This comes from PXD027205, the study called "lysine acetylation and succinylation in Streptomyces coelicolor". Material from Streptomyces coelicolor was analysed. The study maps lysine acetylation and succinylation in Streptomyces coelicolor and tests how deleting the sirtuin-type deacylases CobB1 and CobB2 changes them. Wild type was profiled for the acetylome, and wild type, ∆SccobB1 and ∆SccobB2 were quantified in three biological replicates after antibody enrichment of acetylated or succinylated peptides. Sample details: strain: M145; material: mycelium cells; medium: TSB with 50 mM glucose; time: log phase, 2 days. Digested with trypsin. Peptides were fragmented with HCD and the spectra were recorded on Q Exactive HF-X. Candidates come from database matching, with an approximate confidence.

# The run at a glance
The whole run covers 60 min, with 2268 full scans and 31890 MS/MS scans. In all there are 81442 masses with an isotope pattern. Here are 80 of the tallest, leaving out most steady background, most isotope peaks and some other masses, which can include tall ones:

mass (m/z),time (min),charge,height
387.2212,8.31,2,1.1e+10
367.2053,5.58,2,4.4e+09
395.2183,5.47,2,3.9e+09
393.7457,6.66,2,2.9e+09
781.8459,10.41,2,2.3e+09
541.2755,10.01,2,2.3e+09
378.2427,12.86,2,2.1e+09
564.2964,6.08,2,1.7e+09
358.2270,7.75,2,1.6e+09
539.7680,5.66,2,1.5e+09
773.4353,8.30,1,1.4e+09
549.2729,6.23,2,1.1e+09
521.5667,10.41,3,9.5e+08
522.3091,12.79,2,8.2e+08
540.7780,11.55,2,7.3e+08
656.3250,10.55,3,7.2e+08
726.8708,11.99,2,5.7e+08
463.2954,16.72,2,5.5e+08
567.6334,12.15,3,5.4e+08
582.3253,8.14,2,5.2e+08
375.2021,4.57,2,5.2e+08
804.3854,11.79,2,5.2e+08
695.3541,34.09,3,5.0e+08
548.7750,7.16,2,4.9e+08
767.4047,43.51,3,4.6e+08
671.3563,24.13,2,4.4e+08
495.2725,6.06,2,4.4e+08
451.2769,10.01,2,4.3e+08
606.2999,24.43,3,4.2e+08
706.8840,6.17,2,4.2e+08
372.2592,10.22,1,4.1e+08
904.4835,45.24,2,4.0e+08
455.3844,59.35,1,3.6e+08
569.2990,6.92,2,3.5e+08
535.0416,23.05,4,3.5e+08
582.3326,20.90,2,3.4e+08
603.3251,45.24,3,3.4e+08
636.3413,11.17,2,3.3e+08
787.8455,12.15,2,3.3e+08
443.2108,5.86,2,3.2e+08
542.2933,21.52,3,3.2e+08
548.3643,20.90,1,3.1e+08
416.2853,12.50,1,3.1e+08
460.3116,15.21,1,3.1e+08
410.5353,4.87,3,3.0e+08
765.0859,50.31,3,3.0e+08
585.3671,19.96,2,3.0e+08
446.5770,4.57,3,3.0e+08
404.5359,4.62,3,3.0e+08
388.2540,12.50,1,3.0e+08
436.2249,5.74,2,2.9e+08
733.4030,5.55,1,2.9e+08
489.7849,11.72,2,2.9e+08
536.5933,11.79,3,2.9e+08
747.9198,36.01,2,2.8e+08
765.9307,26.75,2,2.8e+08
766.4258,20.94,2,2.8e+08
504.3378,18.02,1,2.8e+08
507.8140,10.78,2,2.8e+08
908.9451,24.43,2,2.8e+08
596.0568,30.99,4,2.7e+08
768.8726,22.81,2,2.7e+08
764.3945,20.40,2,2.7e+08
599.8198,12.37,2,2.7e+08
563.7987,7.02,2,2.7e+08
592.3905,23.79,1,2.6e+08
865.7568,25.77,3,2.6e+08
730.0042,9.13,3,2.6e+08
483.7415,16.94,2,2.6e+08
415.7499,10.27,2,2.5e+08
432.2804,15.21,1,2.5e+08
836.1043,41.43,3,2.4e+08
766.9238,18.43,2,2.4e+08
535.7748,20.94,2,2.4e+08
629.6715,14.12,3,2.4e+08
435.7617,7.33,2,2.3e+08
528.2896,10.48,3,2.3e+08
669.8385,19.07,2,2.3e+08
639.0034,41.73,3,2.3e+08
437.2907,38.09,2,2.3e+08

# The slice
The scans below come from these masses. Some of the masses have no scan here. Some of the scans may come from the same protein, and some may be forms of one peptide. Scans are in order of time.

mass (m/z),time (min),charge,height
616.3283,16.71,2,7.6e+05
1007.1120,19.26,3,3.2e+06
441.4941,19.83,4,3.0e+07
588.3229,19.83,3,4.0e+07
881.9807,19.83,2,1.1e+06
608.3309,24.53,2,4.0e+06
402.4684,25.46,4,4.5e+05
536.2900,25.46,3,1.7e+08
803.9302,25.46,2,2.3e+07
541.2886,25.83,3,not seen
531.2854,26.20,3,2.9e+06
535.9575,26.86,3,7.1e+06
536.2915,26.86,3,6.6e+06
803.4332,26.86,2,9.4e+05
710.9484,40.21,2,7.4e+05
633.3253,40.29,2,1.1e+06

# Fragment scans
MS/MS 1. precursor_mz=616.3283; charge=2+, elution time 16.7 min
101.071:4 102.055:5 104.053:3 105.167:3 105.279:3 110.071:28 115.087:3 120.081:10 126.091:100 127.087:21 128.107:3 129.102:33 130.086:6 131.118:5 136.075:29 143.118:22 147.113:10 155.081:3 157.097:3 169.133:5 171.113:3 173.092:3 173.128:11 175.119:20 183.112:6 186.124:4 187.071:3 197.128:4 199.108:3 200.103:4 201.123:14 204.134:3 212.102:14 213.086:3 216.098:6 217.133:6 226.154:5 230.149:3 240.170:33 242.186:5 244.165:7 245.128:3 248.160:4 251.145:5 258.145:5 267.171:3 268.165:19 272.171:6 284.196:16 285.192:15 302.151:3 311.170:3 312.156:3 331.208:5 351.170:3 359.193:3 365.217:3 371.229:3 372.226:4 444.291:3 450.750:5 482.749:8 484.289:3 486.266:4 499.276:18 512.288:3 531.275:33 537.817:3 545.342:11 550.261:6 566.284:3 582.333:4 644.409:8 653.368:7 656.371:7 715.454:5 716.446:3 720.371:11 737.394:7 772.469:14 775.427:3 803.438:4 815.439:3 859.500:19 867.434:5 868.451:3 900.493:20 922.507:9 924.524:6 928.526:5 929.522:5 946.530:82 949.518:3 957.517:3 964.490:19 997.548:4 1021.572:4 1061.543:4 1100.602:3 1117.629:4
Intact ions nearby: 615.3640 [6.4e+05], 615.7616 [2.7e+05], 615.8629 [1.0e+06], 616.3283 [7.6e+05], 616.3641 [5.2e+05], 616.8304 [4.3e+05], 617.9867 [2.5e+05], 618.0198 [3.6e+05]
Plausible peptides: {"K[Acetyl]PPFGIAQM[Oxidation]GK": "secure, 99%"}
Matched peaks:
ion	m/z
imm Q	101.07
imm M	104.05
imm F	120.08
imm K(ac)-NH3	126.09
y1-H2O	129.10
y1-NH3	130.09
a1	143.12
y1	147.11
y2-H2O	186.12
y2	204.13
a2	240.17
b2	268.17
PFG internal	302.15
y3	351.17
b3	365.22
y9-CH4SO(2+)	450.75
y9(2+)	482.75
a4	484.29
y5-CH4SO	486.27
y10-CH4SO(2+)	499.28
b4	512.29
y10(2+)	531.28
y5	550.26
y7-CH4SO	656.37
y7	720.37
y8-CH4SO	803.44
y8	867.43
y9-CH4SO	900.49
y9	964.49
y10-CH4SO	997.55
y10	1061.54

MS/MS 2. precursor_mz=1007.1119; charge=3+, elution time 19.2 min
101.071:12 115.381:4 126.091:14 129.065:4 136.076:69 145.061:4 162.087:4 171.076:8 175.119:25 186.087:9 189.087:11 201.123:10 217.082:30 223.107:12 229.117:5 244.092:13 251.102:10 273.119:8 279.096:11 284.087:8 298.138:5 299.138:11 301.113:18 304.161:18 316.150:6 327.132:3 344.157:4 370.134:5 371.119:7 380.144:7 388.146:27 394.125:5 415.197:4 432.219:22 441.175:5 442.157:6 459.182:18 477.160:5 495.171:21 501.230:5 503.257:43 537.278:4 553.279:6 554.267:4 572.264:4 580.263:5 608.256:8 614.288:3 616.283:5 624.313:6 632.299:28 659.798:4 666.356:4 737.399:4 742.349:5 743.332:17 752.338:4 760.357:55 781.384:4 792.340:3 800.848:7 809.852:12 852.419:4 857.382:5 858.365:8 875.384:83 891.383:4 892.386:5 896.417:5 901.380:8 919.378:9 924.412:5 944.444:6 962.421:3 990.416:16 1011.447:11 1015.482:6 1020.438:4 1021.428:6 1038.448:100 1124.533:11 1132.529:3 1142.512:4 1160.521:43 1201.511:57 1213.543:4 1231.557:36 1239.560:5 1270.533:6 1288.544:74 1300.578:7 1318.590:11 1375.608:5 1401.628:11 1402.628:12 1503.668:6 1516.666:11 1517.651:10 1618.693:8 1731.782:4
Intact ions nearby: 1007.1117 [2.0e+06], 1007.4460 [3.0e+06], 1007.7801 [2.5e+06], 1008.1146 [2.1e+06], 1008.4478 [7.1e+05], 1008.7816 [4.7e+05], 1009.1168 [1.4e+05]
Plausible peptides: {"TDYDLSSHAK[Acetyl]ASGQDLSYYDQEAQER": "secure, 99%"}
Matched peaks:
ion	m/z
imm Q	101.07
imm K(ac)-NH3	126.09
imm Y	136.08
SG internal	145.06
y1	175.12
GQ internal	186.09
a2	189.09
LS internal	201.12
b2	217.08
SY-CO internal	223.11
DL internal	229.12
QD internal	244.09
SY internal	251.10
SGQ internal	273.12
DY internal	279.10
DLS-H2O internal	298.14
YY-CO internal	299.14
GQD internal	301.11
y2	304.16
DLS internal	316.15
YY internal	327.13
ASGQ internal	344.16
b3	380.14
SGQD internal	388.15
DYD internal	394.13
y3-NH3	415.20
y3	432.22
YYD internal	442.16
b4-H2O	477.16
b4	495.17
y4	503.26
a5	580.26
b5	608.26
y5-H2O	614.29
b11(2+)	616.28
y5	632.30
b12(2+)	659.80
y6-H2O	742.35
y6-NH3	743.33
b14(2+)	752.34
y6	760.36
b15-H2O(2+)	800.85
b15(2+)	809.85
y7-H2O	857.38
y7-NH3	858.37
y7	875.38
a8	891.38
a8 M+1	892.39
b8	919.38
a9	962.42
b9	990.42
y8-H2O	1020.44
y8-NH3	1021.43
y8	1038.45
a10	1132.53
b10-H2O	1142.51
b10	1160.52
y9	1201.51
b11-H2O	1213.54
b11	1231.56
y10-H2O	1270.53
y10	1288.54
b12-H2O	1300.58
b12	1318.59
b13	1375.61
y11	1401.63
y11 M+1	1402.63
b14	1503.67
y12	1516.67
b15	1618.69
b16	1731.78

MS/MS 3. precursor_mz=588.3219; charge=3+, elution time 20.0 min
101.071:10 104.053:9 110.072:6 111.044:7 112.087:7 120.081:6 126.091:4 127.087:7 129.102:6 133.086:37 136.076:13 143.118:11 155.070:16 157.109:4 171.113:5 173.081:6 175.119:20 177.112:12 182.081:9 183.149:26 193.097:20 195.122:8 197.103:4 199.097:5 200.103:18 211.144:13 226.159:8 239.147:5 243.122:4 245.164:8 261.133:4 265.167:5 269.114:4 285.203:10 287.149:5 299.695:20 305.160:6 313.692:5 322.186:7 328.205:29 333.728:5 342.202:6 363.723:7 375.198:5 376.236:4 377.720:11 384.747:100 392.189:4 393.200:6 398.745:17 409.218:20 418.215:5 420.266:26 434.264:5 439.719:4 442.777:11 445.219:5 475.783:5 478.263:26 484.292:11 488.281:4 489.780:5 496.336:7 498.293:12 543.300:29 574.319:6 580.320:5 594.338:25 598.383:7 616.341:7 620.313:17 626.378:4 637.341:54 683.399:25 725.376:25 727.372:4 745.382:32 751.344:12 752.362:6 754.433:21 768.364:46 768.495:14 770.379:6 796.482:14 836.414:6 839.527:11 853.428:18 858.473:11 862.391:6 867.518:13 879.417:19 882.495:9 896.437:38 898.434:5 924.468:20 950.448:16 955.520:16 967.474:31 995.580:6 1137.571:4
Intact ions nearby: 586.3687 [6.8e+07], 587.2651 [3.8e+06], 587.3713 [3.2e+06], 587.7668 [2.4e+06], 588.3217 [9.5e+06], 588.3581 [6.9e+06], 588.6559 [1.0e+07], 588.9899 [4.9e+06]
Plausible peptides: {"RKPPFGIAQMGK[Carbamyl]SFR": "probable, 90%"}
Matched peaks:
ion	m/z
imm Q	101.07
imm M	104.05
imm R-NH3	112.09
imm F	120.08
y1-H2O	157.11
y1	175.12
b2	285.20
y2-NH3	305.16
b5(2+)	313.69
y2	322.19
b6(2+)	342.20
y3-NH3	392.19
b7(2+)	398.75
y3	409.22
b8(2+)	434.26
y7-H2O(2+)	439.72
b9-NH3(2+)	489.78
b9(2+)	498.29
y4	580.32
a5	598.38
y5-NH3	620.31
b5	626.38
y5	637.34
b6	683.40
b7	796.48
a8	839.53
b8	867.52
y7-NH3	879.42
y7	896.44
y8-NH3	950.45
y8	967.47
b9	995.58
y10	1137.57

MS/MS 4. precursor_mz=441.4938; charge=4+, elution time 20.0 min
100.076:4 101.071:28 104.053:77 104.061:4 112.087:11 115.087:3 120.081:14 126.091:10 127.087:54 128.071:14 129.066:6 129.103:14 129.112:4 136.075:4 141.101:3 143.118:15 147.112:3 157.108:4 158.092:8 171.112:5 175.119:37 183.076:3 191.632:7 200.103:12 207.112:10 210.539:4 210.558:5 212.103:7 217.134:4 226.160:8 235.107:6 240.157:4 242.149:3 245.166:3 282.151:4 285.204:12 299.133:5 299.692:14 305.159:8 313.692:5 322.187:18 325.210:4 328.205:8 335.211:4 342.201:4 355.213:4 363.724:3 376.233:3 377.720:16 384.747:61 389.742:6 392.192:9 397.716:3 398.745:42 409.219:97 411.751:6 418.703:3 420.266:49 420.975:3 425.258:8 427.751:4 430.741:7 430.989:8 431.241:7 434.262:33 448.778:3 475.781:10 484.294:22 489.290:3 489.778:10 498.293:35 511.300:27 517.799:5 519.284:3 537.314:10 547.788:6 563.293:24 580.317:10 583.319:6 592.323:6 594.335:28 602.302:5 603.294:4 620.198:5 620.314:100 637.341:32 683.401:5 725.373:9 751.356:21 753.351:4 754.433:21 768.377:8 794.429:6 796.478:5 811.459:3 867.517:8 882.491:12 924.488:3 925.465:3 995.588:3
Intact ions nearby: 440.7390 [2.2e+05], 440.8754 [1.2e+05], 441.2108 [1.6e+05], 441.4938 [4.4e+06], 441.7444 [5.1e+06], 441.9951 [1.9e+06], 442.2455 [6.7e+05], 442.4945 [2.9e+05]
Same neutral mass as scan 3, at another charge and at about the same time. The peaks in common include that scan's b8(2+), b9, b9(2+), y1, y2, y3, y4 and y5.
Plausible peptides: {"RKPPFGIAQMGK[Carbamyl]SFR": "probable, 90%"}
Matched peaks:
ion	m/z
imm Q	101.07
imm M	104.05
imm R-NH3	112.09
imm F	120.08
a1	129.11
GI-CO internal	143.12
y1-H2O	157.11
y1-NH3	158.09
GI internal	171.11
y1	175.12
b3(2+)	191.63
AQ internal	200.10
SF-CO internal	207.11
SF internal	235.11
b4(2+)	240.16
GIA internal	242.15
y4-NH3(2+)	282.15
b2	285.20
y2-NH3	305.16
b5(2+)	313.69
y2	322.19
b6(2+)	342.20
b7-H2O(2+)	389.74
y3-NH3	392.19
b7(2+)	398.75
y3	409.22
b8-H2O(2+)	425.26
b8(2+)	434.26
b9-H2O(2+)	489.29
b9-NH3(2+)	489.78
b9(2+)	498.29
y4-NH3	563.29
y4	580.32
b11-H2O(2+)	583.32
b11(2+)	592.32
y5-NH3	620.31
y5	637.34
b6	683.40
y6-NH3	751.36
y6	768.38
b7	796.48
b8	867.52
b9	995.59

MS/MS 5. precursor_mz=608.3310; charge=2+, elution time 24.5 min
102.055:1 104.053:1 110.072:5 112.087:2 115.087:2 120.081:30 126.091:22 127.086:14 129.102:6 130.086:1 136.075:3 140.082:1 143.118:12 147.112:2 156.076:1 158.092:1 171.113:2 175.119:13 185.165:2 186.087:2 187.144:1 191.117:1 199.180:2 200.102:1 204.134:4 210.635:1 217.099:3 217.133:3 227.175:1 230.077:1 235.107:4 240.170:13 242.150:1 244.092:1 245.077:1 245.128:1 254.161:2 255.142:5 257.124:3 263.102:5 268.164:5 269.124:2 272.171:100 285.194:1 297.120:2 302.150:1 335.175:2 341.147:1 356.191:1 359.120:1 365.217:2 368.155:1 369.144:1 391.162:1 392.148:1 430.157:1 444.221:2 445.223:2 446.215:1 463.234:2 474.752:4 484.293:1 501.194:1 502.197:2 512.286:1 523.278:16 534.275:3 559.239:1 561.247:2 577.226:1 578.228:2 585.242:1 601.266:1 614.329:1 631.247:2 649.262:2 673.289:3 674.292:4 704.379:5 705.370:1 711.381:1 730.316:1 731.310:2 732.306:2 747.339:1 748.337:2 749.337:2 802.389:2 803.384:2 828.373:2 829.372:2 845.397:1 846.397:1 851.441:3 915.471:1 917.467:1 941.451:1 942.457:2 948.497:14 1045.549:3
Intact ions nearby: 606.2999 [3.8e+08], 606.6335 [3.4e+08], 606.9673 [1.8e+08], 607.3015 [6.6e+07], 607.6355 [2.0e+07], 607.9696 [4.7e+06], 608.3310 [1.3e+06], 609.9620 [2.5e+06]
Relative to scan 1, the neutral mass is about 15.99 Da lighter. Shared peaks include that scan's b2, b3, b4, y1 and y2. Moved by the same mass: that scan's y3 to 335.18, y5 to 534.28, y7 to 704.38, y8 to 851.44, y9 to 948.50.
Plausible peptides: {"K[Acetyl]PPFGIAQMGK": "secure, 99%"}
Matched peaks:
ion	m/z
imm M	104.05
imm F	120.08
imm K(ac)-NH3	126.09
y1-H2O	129.10
y1-NH3	130.09
a1	143.12
y1	147.11
y2	204.13
a2	240.17
GIA internal	242.15
b2	268.16
PFG internal	302.15
y3	335.18
b3	365.22
y4-H2O	445.22
y4	463.23
y9(2+)	474.75
a4	484.29
b4	512.29
y10(2+)	523.28
y5	534.28
PFGIAQ internal	614.33
y7	704.38
y8	851.44
y9	948.50
y10	1045.55

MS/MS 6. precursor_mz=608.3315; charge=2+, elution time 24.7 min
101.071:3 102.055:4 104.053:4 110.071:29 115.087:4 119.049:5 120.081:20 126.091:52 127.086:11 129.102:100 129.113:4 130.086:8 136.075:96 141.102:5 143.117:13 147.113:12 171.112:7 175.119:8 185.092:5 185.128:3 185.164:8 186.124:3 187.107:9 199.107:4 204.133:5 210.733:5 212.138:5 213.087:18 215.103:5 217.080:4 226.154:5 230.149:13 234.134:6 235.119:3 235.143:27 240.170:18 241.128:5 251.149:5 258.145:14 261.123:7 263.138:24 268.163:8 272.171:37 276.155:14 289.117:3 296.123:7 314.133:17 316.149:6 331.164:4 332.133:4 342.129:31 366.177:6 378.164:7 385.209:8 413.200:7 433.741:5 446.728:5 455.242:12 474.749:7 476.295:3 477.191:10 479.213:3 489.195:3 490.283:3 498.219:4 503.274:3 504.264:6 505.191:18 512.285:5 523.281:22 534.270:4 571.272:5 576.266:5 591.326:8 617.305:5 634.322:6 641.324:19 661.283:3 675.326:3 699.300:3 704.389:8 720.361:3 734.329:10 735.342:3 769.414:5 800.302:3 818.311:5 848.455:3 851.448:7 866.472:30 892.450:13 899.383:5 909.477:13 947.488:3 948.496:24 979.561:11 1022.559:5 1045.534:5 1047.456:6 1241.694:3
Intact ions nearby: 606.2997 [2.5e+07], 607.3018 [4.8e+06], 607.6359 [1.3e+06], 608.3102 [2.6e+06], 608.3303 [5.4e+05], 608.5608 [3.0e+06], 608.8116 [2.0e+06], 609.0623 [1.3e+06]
The same precursor as scan 5 and at about the same time. The peaks in common include scan 5's y2, y5, y7, y8, y9, y9(2+), y10 and y10(2+).
Plausible peptides: {"K[Acetyl]PPFGIAQMGK": "secure, 99%"}
Matched peaks:
ion	m/z
imm Q	101.07
imm M	104.05
imm F	120.08
imm K(ac)-NH3	126.09
y1-H2O	129.10
y1-NH3	130.09
a1	143.12
y1	147.11
y2-H2O	186.12
y2-NH3	187.11
y2	204.13
a2	240.17
b2	268.16
b5-H2O(2+)	276.16
y9(2+)	474.75
b4	512.29
y10(2+)	523.28
y5	534.27
y7	704.39
y8	851.45
y9	948.50
y10	1045.53

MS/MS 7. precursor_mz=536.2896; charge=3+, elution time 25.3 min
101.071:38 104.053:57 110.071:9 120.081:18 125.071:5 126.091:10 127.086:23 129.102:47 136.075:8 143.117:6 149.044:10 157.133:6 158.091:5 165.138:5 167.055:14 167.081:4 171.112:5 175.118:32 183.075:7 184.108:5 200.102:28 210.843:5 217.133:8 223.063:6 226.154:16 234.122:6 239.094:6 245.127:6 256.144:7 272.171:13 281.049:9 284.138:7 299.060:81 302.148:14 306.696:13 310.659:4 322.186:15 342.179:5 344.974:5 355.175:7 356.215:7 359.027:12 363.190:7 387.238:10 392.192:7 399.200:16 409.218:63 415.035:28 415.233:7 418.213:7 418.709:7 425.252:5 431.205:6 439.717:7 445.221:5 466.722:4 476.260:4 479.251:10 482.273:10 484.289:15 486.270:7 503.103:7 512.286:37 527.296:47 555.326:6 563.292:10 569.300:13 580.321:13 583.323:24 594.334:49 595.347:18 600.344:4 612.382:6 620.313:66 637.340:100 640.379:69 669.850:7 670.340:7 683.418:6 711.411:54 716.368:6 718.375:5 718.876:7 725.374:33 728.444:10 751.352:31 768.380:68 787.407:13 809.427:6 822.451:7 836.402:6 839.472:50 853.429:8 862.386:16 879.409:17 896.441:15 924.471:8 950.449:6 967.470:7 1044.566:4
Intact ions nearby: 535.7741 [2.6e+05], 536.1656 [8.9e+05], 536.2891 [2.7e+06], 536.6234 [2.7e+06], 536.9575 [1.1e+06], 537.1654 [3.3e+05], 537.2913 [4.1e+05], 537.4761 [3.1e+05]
Against scan 3, this peptide measures about 156.10 Da lighter. Shared peaks include that scan's y1, y2, y3, y4, y5, y7 and y8. Moved by the same mass, divided by the ion's charge: scan 3's b6 to 527.30 (b5 here), b7 to 640.38 (b6 here), b8 to 711.41 (b7 here), b8(2+) to 356.22 (b7(2+) here), b9 to 839.47 (b8 here).
Plausible peptides: {"KPPFGIAQMGK[Carbamyl]SFR": "probable, 90%"}
Matched peaks:
ion	m/z
imm Q	101.07
imm M	104.05
imm F	120.08
GI-CO internal	143.12
y1-NH3	158.09
GI internal	171.11
y1	175.12
AQ internal	200.10
PF-CO internal	217.13
b2	226.15
PF internal	245.13
PFG internal	302.15
y5-NH3(2+)	310.66
y2	322.19
PPF internal	342.18
b7(2+)	356.22
y3-NH3	392.19
PPFG internal	399.20
y3	409.22
PFGI internal	415.23
y7-H2O(2+)	439.72
PFGIA internal	486.27
PPFGI internal	512.29
b5	527.30
y4-NH3	563.29
y10(2+)	569.30
y4	580.32
PPFGIA internal	583.32
a6	612.38
y5-NH3	620.31
y5	637.34
b6	640.38
a7	683.42
b7	711.41
y6-NH3	751.35
y6	768.38
b8-NH3	822.45
b8	839.47
y7-NH3	879.41
y7	896.44
y8-NH3	950.45
y8	967.47

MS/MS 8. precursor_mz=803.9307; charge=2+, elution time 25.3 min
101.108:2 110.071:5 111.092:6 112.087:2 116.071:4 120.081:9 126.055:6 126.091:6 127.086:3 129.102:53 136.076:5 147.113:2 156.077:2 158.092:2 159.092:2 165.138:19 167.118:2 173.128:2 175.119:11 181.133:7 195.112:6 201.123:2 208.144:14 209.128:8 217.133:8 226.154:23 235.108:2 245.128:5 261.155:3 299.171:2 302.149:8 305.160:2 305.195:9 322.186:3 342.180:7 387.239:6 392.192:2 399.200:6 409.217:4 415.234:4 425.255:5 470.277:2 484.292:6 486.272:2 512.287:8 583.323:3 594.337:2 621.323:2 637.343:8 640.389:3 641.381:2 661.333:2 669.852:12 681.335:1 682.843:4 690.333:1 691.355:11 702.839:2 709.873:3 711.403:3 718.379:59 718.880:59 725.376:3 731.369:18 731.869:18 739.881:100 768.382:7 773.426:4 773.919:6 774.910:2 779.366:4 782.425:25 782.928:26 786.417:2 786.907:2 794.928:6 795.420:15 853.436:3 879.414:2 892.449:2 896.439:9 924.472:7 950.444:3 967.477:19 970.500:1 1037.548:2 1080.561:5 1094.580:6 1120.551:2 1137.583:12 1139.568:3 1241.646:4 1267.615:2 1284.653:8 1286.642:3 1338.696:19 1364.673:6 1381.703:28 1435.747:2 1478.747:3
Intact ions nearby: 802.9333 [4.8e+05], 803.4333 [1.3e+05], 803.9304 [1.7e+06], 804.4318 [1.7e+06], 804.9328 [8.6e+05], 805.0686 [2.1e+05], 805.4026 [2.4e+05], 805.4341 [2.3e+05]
The same neutral mass as scan 7, in a different charge state and at about the same time. Shared peaks include that scan's b2, y1, y2, y3, y5, y6, y7 and y8.
Plausible peptides: {"KPPFGIAQMGK[Carbamyl]SFR": "favoured, 70%", "another sequence or form": "outside chance, 30%"}
Matched peaks:
ion	m/z
a1	101.11
imm R-NH3	112.09
imm F	120.08
y1-NH3	158.09
PP-CO internal	167.12
y1	175.12
PP internal	195.11
b2-H2O	208.14
b2-NH3	209.13
PF-CO internal	217.13
b2	226.15
SF internal	235.11
PF internal	245.13
PFG internal	302.15
y2-NH3	305.16
b3-H2O	305.20
y2	322.19
PPF internal	342.18
y3-NH3	392.19
PPFG internal	399.20
y3	409.22
PFGI internal	415.23
b4	470.28
PFGIA internal	486.27
PPFGI internal	512.29
PPFGIA internal	583.32
y5	637.34
y12-NH3(2+)	682.84
y12(2+)	691.36
y13-NH3(2+)	731.37
y13-NH3(2+) M+1	731.87
y13(2+)	739.88
y6	768.38
precursor-H2O(2+)	794.93
precursor-NH3(2+)	795.42
y7-NH3	879.41
y7	896.44
y8-NH3	950.44
y8	967.48
y9	1080.56
y10-NH3	1120.55
y10	1137.58
y11-NH3	1267.62
y11	1284.65
y12-NH3	1364.67
y12	1381.70
y13	1478.75

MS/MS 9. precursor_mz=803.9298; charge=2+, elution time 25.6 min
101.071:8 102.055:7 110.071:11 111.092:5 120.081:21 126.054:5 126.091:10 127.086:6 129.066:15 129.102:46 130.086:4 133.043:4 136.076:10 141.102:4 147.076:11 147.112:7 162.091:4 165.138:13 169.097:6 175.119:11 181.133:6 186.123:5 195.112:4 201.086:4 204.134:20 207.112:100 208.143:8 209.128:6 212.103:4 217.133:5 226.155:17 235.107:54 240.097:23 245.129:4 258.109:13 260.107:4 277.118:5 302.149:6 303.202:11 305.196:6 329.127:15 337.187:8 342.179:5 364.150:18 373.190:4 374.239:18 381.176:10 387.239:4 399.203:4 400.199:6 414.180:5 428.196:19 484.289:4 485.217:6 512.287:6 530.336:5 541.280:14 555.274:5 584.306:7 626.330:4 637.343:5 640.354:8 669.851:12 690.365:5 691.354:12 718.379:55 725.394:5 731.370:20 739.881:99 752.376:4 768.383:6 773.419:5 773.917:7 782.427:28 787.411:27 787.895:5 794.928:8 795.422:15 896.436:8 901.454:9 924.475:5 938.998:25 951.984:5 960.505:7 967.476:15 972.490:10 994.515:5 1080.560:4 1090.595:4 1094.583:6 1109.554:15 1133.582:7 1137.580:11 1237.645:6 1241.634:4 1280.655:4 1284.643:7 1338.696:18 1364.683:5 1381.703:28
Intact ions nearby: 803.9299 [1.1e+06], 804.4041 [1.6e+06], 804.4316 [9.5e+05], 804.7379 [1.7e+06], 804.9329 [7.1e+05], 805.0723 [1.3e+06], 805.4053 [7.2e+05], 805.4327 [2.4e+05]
The same neutral mass as scan 7, in a different charge state and at about the same time. Recurring here: scan 7's b2, y1, y5, y6, y7 and y8.
Plausible peptides: {"KPPFGIAQMGK[Carbamyl]SFR": "favoured, 80%", "another sequence or form": "outside chance, 20%"}
Matched peaks:
ion	m/z
imm Q	101.07
imm F	120.08
y1	175.12
b2-H2O	208.14
b2-NH3	209.13
b2	226.16
PFG internal	302.15
b3-H2O	305.20
PPF internal	342.18
PPFG internal	399.20
PPFGI internal	512.29
y5	637.34
y12(2+)	691.35
y13-NH3(2+)	731.37
y13(2+)	739.88
y6	768.38
precursor-H2O(2+)	794.93
precursor-NH3(2+)	795.42
y7	896.44
y8	967.48
y9	1080.56
y10	1137.58
y11	1284.64
y12-NH3	1364.68
y12	1381.70

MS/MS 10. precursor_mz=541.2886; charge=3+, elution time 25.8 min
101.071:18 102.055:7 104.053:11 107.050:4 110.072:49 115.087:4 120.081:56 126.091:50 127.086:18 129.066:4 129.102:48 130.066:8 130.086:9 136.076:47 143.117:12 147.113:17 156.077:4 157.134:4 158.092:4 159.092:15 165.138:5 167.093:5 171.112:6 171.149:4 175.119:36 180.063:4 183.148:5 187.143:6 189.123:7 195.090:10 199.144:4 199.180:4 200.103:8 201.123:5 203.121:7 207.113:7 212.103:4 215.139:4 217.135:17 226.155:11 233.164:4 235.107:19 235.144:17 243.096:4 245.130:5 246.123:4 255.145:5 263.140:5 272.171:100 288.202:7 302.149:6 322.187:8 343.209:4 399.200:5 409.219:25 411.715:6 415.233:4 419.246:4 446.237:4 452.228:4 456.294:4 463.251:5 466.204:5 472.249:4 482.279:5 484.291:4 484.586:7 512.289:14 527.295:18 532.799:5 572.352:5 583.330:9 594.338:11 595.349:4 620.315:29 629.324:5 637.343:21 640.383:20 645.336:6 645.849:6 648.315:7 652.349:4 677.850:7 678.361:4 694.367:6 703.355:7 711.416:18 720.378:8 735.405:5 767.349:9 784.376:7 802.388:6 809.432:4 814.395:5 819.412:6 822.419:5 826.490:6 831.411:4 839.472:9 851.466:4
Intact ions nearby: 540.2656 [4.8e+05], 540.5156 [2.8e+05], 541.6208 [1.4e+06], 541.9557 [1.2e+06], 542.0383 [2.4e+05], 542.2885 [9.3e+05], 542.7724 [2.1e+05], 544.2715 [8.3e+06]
Relative to scan 7, this peptide measures about 15.00 Da heavier. Recurring here: that scan's b2, b5, b6, b7, b8, y1, y2 and y3.
Plausible peptides: {"KPPFGIAQM[Oxidation]GK[Acetyl]SFR": "secure, 99%"}
Matched peaks:
ion	m/z
imm Q	101.07
imm M	104.05
imm F	120.08
imm K(ac)-NH3	126.09
imm K(ac)	143.12
y1-NH3	158.09
y1	175.12
b2	226.16
b5-H2O(2+)	255.15
PFG internal	302.15
y2	322.19
PPFG internal	399.20
y3	409.22
PFGI internal	415.23
PPFGI internal	512.29
b5	527.30
b6	640.38
b7	711.42
b8	839.47

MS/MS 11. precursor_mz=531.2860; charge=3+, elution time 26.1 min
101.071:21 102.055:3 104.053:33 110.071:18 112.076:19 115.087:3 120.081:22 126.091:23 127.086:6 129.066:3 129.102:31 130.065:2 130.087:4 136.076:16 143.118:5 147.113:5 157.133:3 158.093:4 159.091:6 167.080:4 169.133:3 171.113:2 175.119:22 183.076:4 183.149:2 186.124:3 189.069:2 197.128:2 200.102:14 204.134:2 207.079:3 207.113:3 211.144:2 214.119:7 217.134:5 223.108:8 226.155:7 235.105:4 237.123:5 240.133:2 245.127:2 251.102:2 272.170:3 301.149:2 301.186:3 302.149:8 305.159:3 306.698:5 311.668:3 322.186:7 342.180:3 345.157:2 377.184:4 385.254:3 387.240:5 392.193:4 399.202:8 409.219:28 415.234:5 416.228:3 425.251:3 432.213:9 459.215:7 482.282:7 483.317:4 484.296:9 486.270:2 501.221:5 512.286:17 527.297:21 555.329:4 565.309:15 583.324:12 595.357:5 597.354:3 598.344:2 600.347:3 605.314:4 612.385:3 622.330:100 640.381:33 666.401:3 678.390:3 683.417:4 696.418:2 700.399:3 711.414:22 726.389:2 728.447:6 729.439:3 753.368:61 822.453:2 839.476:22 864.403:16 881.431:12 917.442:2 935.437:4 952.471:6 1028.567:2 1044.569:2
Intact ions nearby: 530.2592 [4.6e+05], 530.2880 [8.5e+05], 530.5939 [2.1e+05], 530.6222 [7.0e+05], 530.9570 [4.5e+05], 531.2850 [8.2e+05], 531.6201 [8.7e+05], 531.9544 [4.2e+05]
Compared with scan 7, this peptide measures about 15.01 Da lighter. Recurring here: that scan's b2, b5, b6, b7, b8, y1, y2 and y3. Shifted by that mass: that scan's y4 to 565.31, y5 to 622.33, y6 to 753.37, y7 to 881.43, y8 to 952.47.
Plausible peptides: {"KPPFGIAQMGK[Formyl]SFR": "probable, 90%"}
Matched peaks:
ion	m/z
imm Q	101.07
imm M	104.05
imm F	120.08
GI-CO internal	143.12
y1-NH3	158.09
GI internal	171.11
y1	175.12
GK[Formyl]-CO internal	186.12
MG internal	189.07
AQ internal	200.10
SF-CO internal	207.11
GK[Formyl] internal	214.12
PF-CO internal	217.13
b2	226.16
SF internal	235.11
PF internal	245.13
GK[Formyl]S internal	301.15
PFG internal	302.15
y2-NH3	305.16
y5(2+)	311.67
y2	322.19
PPF internal	342.18
MGK[Formyl] internal	345.16
y3-NH3	392.19
PPFG internal	399.20
y3	409.22
PFGI internal	415.23
y7-H2O(2+)	432.21
PFGIA internal	486.27
PPFGI internal	512.29
b5	527.30
y4	565.31
PPFGIA internal	583.32
a6	612.39
y5	622.33
b6	640.38
b7	711.41
y6	753.37
b8-NH3	822.45
b8	839.48
y7-NH3	864.40
y7	881.43
y8-NH3	935.44
y8	952.47

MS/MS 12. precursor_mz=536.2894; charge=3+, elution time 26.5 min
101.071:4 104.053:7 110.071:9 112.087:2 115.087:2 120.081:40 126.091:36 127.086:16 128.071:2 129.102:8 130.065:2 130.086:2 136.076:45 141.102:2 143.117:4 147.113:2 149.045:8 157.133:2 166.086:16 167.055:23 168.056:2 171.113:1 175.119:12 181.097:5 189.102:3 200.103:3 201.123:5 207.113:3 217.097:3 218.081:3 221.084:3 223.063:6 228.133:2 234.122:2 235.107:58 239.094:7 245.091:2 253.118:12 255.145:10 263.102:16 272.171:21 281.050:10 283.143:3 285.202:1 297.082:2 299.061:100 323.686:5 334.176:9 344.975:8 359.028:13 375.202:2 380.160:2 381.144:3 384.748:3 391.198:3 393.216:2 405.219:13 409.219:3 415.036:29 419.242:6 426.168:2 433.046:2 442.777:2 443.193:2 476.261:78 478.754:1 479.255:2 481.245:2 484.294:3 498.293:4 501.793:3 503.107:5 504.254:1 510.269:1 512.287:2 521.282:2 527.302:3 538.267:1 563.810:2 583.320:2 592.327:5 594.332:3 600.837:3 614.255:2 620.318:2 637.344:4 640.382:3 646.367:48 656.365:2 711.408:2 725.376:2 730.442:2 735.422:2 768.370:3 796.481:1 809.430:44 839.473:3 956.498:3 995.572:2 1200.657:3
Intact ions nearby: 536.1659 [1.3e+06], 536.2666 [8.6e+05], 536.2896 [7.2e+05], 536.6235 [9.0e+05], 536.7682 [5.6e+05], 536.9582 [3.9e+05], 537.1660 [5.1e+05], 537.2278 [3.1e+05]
Plausible peptides: {"KPPFGIAQMGK[Carbamyl]SFR": "outside chance, 35%", "another sequence or form": "favoured, 65%"}
Matched peaks:
ion	m/z
imm Q	101.07
imm M	104.05
imm R-NH3	112.09
imm F	120.08
y1	175.12
b5-H2O(2+)	255.15
y3	409.22
b5-NH3	510.27
b5	527.30
y5-NH3	620.32
y5	637.34
b6	640.38
b7	711.41
y6	768.37
b8	839.47

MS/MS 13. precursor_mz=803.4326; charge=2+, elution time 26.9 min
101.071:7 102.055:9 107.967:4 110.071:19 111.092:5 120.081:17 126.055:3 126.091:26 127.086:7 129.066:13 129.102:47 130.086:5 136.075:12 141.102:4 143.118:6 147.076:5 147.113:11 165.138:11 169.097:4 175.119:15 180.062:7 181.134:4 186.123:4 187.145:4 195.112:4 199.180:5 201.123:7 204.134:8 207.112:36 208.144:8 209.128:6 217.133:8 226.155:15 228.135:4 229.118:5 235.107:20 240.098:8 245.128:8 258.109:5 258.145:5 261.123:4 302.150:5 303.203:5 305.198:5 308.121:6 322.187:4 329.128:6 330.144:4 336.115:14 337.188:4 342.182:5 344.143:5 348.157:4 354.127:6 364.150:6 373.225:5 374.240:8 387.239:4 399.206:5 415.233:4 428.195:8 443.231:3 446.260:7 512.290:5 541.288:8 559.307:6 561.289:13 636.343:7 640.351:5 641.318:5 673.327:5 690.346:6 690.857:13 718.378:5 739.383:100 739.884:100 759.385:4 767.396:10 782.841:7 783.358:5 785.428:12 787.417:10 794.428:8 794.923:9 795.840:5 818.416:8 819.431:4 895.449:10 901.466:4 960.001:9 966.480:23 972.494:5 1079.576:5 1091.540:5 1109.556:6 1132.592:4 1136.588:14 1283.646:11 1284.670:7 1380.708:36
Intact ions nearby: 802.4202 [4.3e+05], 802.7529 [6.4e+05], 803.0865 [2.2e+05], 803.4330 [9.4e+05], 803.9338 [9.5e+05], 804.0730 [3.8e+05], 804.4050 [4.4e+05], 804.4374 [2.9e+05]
Relative to scan 10, the neutral mass is about 15.99 Da lighter. The peaks in common include that scan's b2, y1 and y2.
Plausible peptides: {"KPPFGIAQMGK[Acetyl]SFR": "secure, 99%"}
Matched peaks:
ion	m/z
imm Q	101.07
imm F	120.08
imm K(ac)-NH3	126.09
imm K(ac)	143.12
y1	175.12
b2-H2O	208.14
b2-NH3	209.13
b2	226.16
PFG internal	302.15
b3-H2O	305.20
y2	322.19
PPF internal	342.18
PFGI internal	415.23
PPFGI internal	512.29
y5	636.34
y12(2+)	690.86
y13(2+)	739.38
y13(2+) M+1	739.88
precursor-H2O(2+)	794.43
precursor-NH3(2+)	794.92
y7	895.45
y8	966.48
y9	1079.58
y10	1136.59
y11	1283.65
b12	1284.67
y12	1380.71

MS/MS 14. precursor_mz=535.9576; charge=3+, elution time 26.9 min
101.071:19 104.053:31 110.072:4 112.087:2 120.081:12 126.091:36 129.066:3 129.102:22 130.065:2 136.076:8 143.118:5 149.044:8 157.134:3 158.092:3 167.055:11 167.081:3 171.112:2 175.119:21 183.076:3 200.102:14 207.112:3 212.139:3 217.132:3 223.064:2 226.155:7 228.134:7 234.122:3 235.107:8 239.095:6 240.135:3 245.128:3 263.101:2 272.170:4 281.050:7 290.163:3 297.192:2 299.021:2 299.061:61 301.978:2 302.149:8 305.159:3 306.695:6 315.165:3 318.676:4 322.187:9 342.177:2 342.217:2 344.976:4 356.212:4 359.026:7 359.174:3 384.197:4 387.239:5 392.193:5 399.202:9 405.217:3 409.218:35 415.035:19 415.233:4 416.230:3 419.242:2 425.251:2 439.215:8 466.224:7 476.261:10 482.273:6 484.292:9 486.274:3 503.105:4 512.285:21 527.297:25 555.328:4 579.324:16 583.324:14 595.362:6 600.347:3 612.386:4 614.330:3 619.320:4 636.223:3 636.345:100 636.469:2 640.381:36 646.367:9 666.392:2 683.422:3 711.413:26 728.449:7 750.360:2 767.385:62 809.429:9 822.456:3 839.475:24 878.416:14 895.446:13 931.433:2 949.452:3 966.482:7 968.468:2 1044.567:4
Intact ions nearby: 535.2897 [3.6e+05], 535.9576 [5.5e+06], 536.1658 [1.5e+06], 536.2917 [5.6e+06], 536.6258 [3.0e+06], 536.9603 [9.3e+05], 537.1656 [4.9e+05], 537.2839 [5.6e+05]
The same neutral mass as scan 13, at another charge and at about the same time. Shared peaks include scan 13's b2, y1, y2, y5, y7 and y8.
Plausible peptides: {"KPPFGIAQMGK[Acetyl]SFR": "secure, 99%"}
Matched peaks:
ion	m/z
imm Q	101.07
imm M	104.05
imm R-NH3	112.09
imm F	120.08
imm K(ac)-NH3	126.09
imm K(ac)	143.12
y1-NH3	158.09
GI internal	171.11
y1	175.12
AQ internal	200.10
SF-CO internal	207.11
PF-CO internal	217.13
b2	226.16
GK[Acetyl] internal	228.13
SF internal	235.11
PF internal	245.13
y4(2+)	290.16
PFG internal	302.15
y2-NH3	305.16
GK[Acetyl]S internal	315.17
y5(2+)	318.68
y2	322.19
b7(2+)	356.21
MGK[Acetyl] internal	359.17
y6(2+)	384.20
y3-NH3	392.19
PPFG internal	399.20
y3	409.22
PFGI internal	415.23
y7-H2O(2+)	439.22
PFGIA internal	486.27
PPFGI internal	512.29
b5	527.30
y4	579.32
PPFGIA internal	583.32
a6	612.39
PFGIAQ internal	614.33
y5-NH3	619.32
y5	636.35
b6	640.38
a7	683.42
b7	711.41
y6-NH3	750.36
y6	767.39
b8-NH3	822.46
b8	839.48
y7-NH3	878.42
y7	895.45
y8-NH3	949.45
y8	966.48

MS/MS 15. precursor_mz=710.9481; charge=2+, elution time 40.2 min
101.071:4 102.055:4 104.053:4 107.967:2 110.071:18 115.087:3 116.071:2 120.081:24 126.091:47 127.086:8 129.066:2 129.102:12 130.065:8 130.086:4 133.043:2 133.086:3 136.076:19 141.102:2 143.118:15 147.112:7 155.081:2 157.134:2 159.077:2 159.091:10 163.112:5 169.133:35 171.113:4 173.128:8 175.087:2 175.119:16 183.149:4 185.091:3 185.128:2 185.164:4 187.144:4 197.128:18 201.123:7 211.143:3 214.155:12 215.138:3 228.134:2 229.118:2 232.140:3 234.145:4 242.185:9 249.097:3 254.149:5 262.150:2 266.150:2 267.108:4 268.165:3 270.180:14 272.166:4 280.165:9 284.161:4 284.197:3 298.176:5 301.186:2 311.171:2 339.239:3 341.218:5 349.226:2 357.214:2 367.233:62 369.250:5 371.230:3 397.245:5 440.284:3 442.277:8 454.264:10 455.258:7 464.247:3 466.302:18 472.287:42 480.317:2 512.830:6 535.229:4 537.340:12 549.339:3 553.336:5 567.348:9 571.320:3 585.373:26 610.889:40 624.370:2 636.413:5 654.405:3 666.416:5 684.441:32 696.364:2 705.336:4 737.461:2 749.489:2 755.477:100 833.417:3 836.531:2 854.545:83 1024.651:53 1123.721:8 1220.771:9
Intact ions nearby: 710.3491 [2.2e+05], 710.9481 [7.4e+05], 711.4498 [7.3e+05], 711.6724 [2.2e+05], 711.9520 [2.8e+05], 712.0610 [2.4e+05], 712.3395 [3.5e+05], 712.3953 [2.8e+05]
Plausible peptides: {"LSPVK[Acetyl]VAVLPLSR": "secure, 99%"}
Matched peaks:
ion	m/z
imm K(ac)-NH3	126.09
imm K(ac)	143.12
PV-CO internal	169.13
VA internal	171.11
a2	173.13
y1	175.12
LP-CO internal	183.15
SP internal	185.09
PV internal	197.13
b2	201.12
LP internal	211.14
y2	262.15
SPV-H2O internal	266.15
a3	270.18
b3-H2O	280.17
SPV internal	284.16
AVL internal	284.20
b3	298.18
K[Acetyl]VA internal	341.22
PVK[Acetyl] internal	367.23
a4	369.25
b4	397.25
VK[Acetyl]VA internal	440.28
SPVK[Acetyl] internal	454.26
y4-NH3	455.26
b9-H2O(2+)	466.30
y4	472.29
y9(2+)	512.83
PVK[Acetyl]VA internal	537.34
b5-H2O	549.34
b5	567.35
y5	585.37
y11(2+)	610.89
y12(2+)	654.41
b6	666.42
y6	684.44
b7	737.46
y7	755.48
b8	836.53
y8	854.55
y9	1024.65
y10	1123.72
y11	1220.77

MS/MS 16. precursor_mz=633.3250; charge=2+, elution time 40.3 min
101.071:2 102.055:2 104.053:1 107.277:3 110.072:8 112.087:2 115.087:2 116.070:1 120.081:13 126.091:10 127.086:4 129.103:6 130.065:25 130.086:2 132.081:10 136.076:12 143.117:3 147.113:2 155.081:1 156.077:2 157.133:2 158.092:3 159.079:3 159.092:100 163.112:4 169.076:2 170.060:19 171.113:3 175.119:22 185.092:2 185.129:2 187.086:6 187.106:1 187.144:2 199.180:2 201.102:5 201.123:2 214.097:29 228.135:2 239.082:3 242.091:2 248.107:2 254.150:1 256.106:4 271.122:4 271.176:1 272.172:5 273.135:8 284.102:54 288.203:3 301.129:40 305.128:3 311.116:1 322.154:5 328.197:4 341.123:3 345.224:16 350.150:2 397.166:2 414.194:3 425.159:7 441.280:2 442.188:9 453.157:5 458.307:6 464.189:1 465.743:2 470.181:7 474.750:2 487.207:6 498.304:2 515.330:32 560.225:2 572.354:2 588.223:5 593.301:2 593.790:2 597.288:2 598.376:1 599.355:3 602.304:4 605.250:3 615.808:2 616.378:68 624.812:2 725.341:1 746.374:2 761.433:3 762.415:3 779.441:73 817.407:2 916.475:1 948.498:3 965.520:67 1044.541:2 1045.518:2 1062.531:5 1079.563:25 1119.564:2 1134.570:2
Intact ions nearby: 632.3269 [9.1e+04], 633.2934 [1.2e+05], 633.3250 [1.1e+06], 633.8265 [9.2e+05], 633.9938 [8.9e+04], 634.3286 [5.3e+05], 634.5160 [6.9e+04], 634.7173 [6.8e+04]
Plausible peptides: {"WNWYTGLGLR": "secure, 99%"}
Matched peaks:
ion	m/z
imm R-NH3	112.09
imm Y	136.08
GL-CO internal	143.12
y1-NH3	158.09
imm W	159.09
GL internal	171.11
y1	175.12
GLG internal	228.14
y2-NH3	271.18
a2	273.14
b2-NH3	284.10
y2	288.20
b2	301.13
WY-CO internal	322.15
y3-NH3	328.20
y3	345.22
WY internal	350.15
y4-NH3	441.28
y4	458.31
NWY internal	464.19
b3-NH3	470.18
y8-NH3(2+)	474.75
b3	487.21
y5-NH3	498.30
y5	515.33
y6-NH3	599.36
y6	616.38
precursor-NH3(2+)	624.81
y7-H2O	761.43
y7-NH3	762.42
y7	779.44
y8-NH3	948.50
y8	965.52
y9-NH3	1062.53
y9	1079.56

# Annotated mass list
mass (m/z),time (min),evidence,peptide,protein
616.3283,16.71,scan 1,K[Acetyl]PPFGIAQM[Oxidation]GK,glyQS
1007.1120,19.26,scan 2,TDYDLSSHAK[Acetyl]ASGQDLSYYDQEAQER,glyQS
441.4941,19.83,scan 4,RKPPFGIAQMGK[Carbamyl]SFR,glyQS
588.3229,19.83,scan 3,RKPPFGIAQMGK[Carbamyl]SFR,glyQS
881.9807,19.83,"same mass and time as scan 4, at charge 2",RKPPFGIAQMGK[Carbamyl]SFR,glyQS
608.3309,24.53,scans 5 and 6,K[Acetyl]PPFGIAQMGK,glyQS
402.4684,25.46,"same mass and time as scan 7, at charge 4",KPPFGIAQMGK[Carbamyl]SFR,glyQS
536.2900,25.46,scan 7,KPPFGIAQMGK[Carbamyl]SFR,glyQS
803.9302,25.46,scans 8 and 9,KPPFGIAQMGK[Carbamyl]SFR (uncertain),"glyQS, if the peptide is right"
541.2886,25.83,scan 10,KPPFGIAQM[Oxidation]GK[Acetyl]SFR,glyQS
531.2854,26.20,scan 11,KPPFGIAQMGK[Formyl]SFR,glyQS
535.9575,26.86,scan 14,KPPFGIAQMGK[Acetyl]SFR,glyQS
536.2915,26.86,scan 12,KPPFGIAQMGK[Carbamyl]SFR (only a guess),"glyQS, if the peptide is right"
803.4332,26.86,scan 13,KPPFGIAQMGK[Acetyl]SFR,glyQS
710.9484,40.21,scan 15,LSPVK[Acetyl]VAVLPLSR,glyQS
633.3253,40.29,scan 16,WNWYTGLGLR,glyQS

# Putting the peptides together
- Scans 1, 2, 3, 4, 5, 6, 7, 10, 11, 13, 14, 15 and 16: 6 peptides of Glycine--tRNA ligase (glyQS, Q9L2H9). These scans cover residues 180-194, 235-244, 289-314 and 362-374 of its 460 residues. Scans 8, 9 and 12 may belong here too.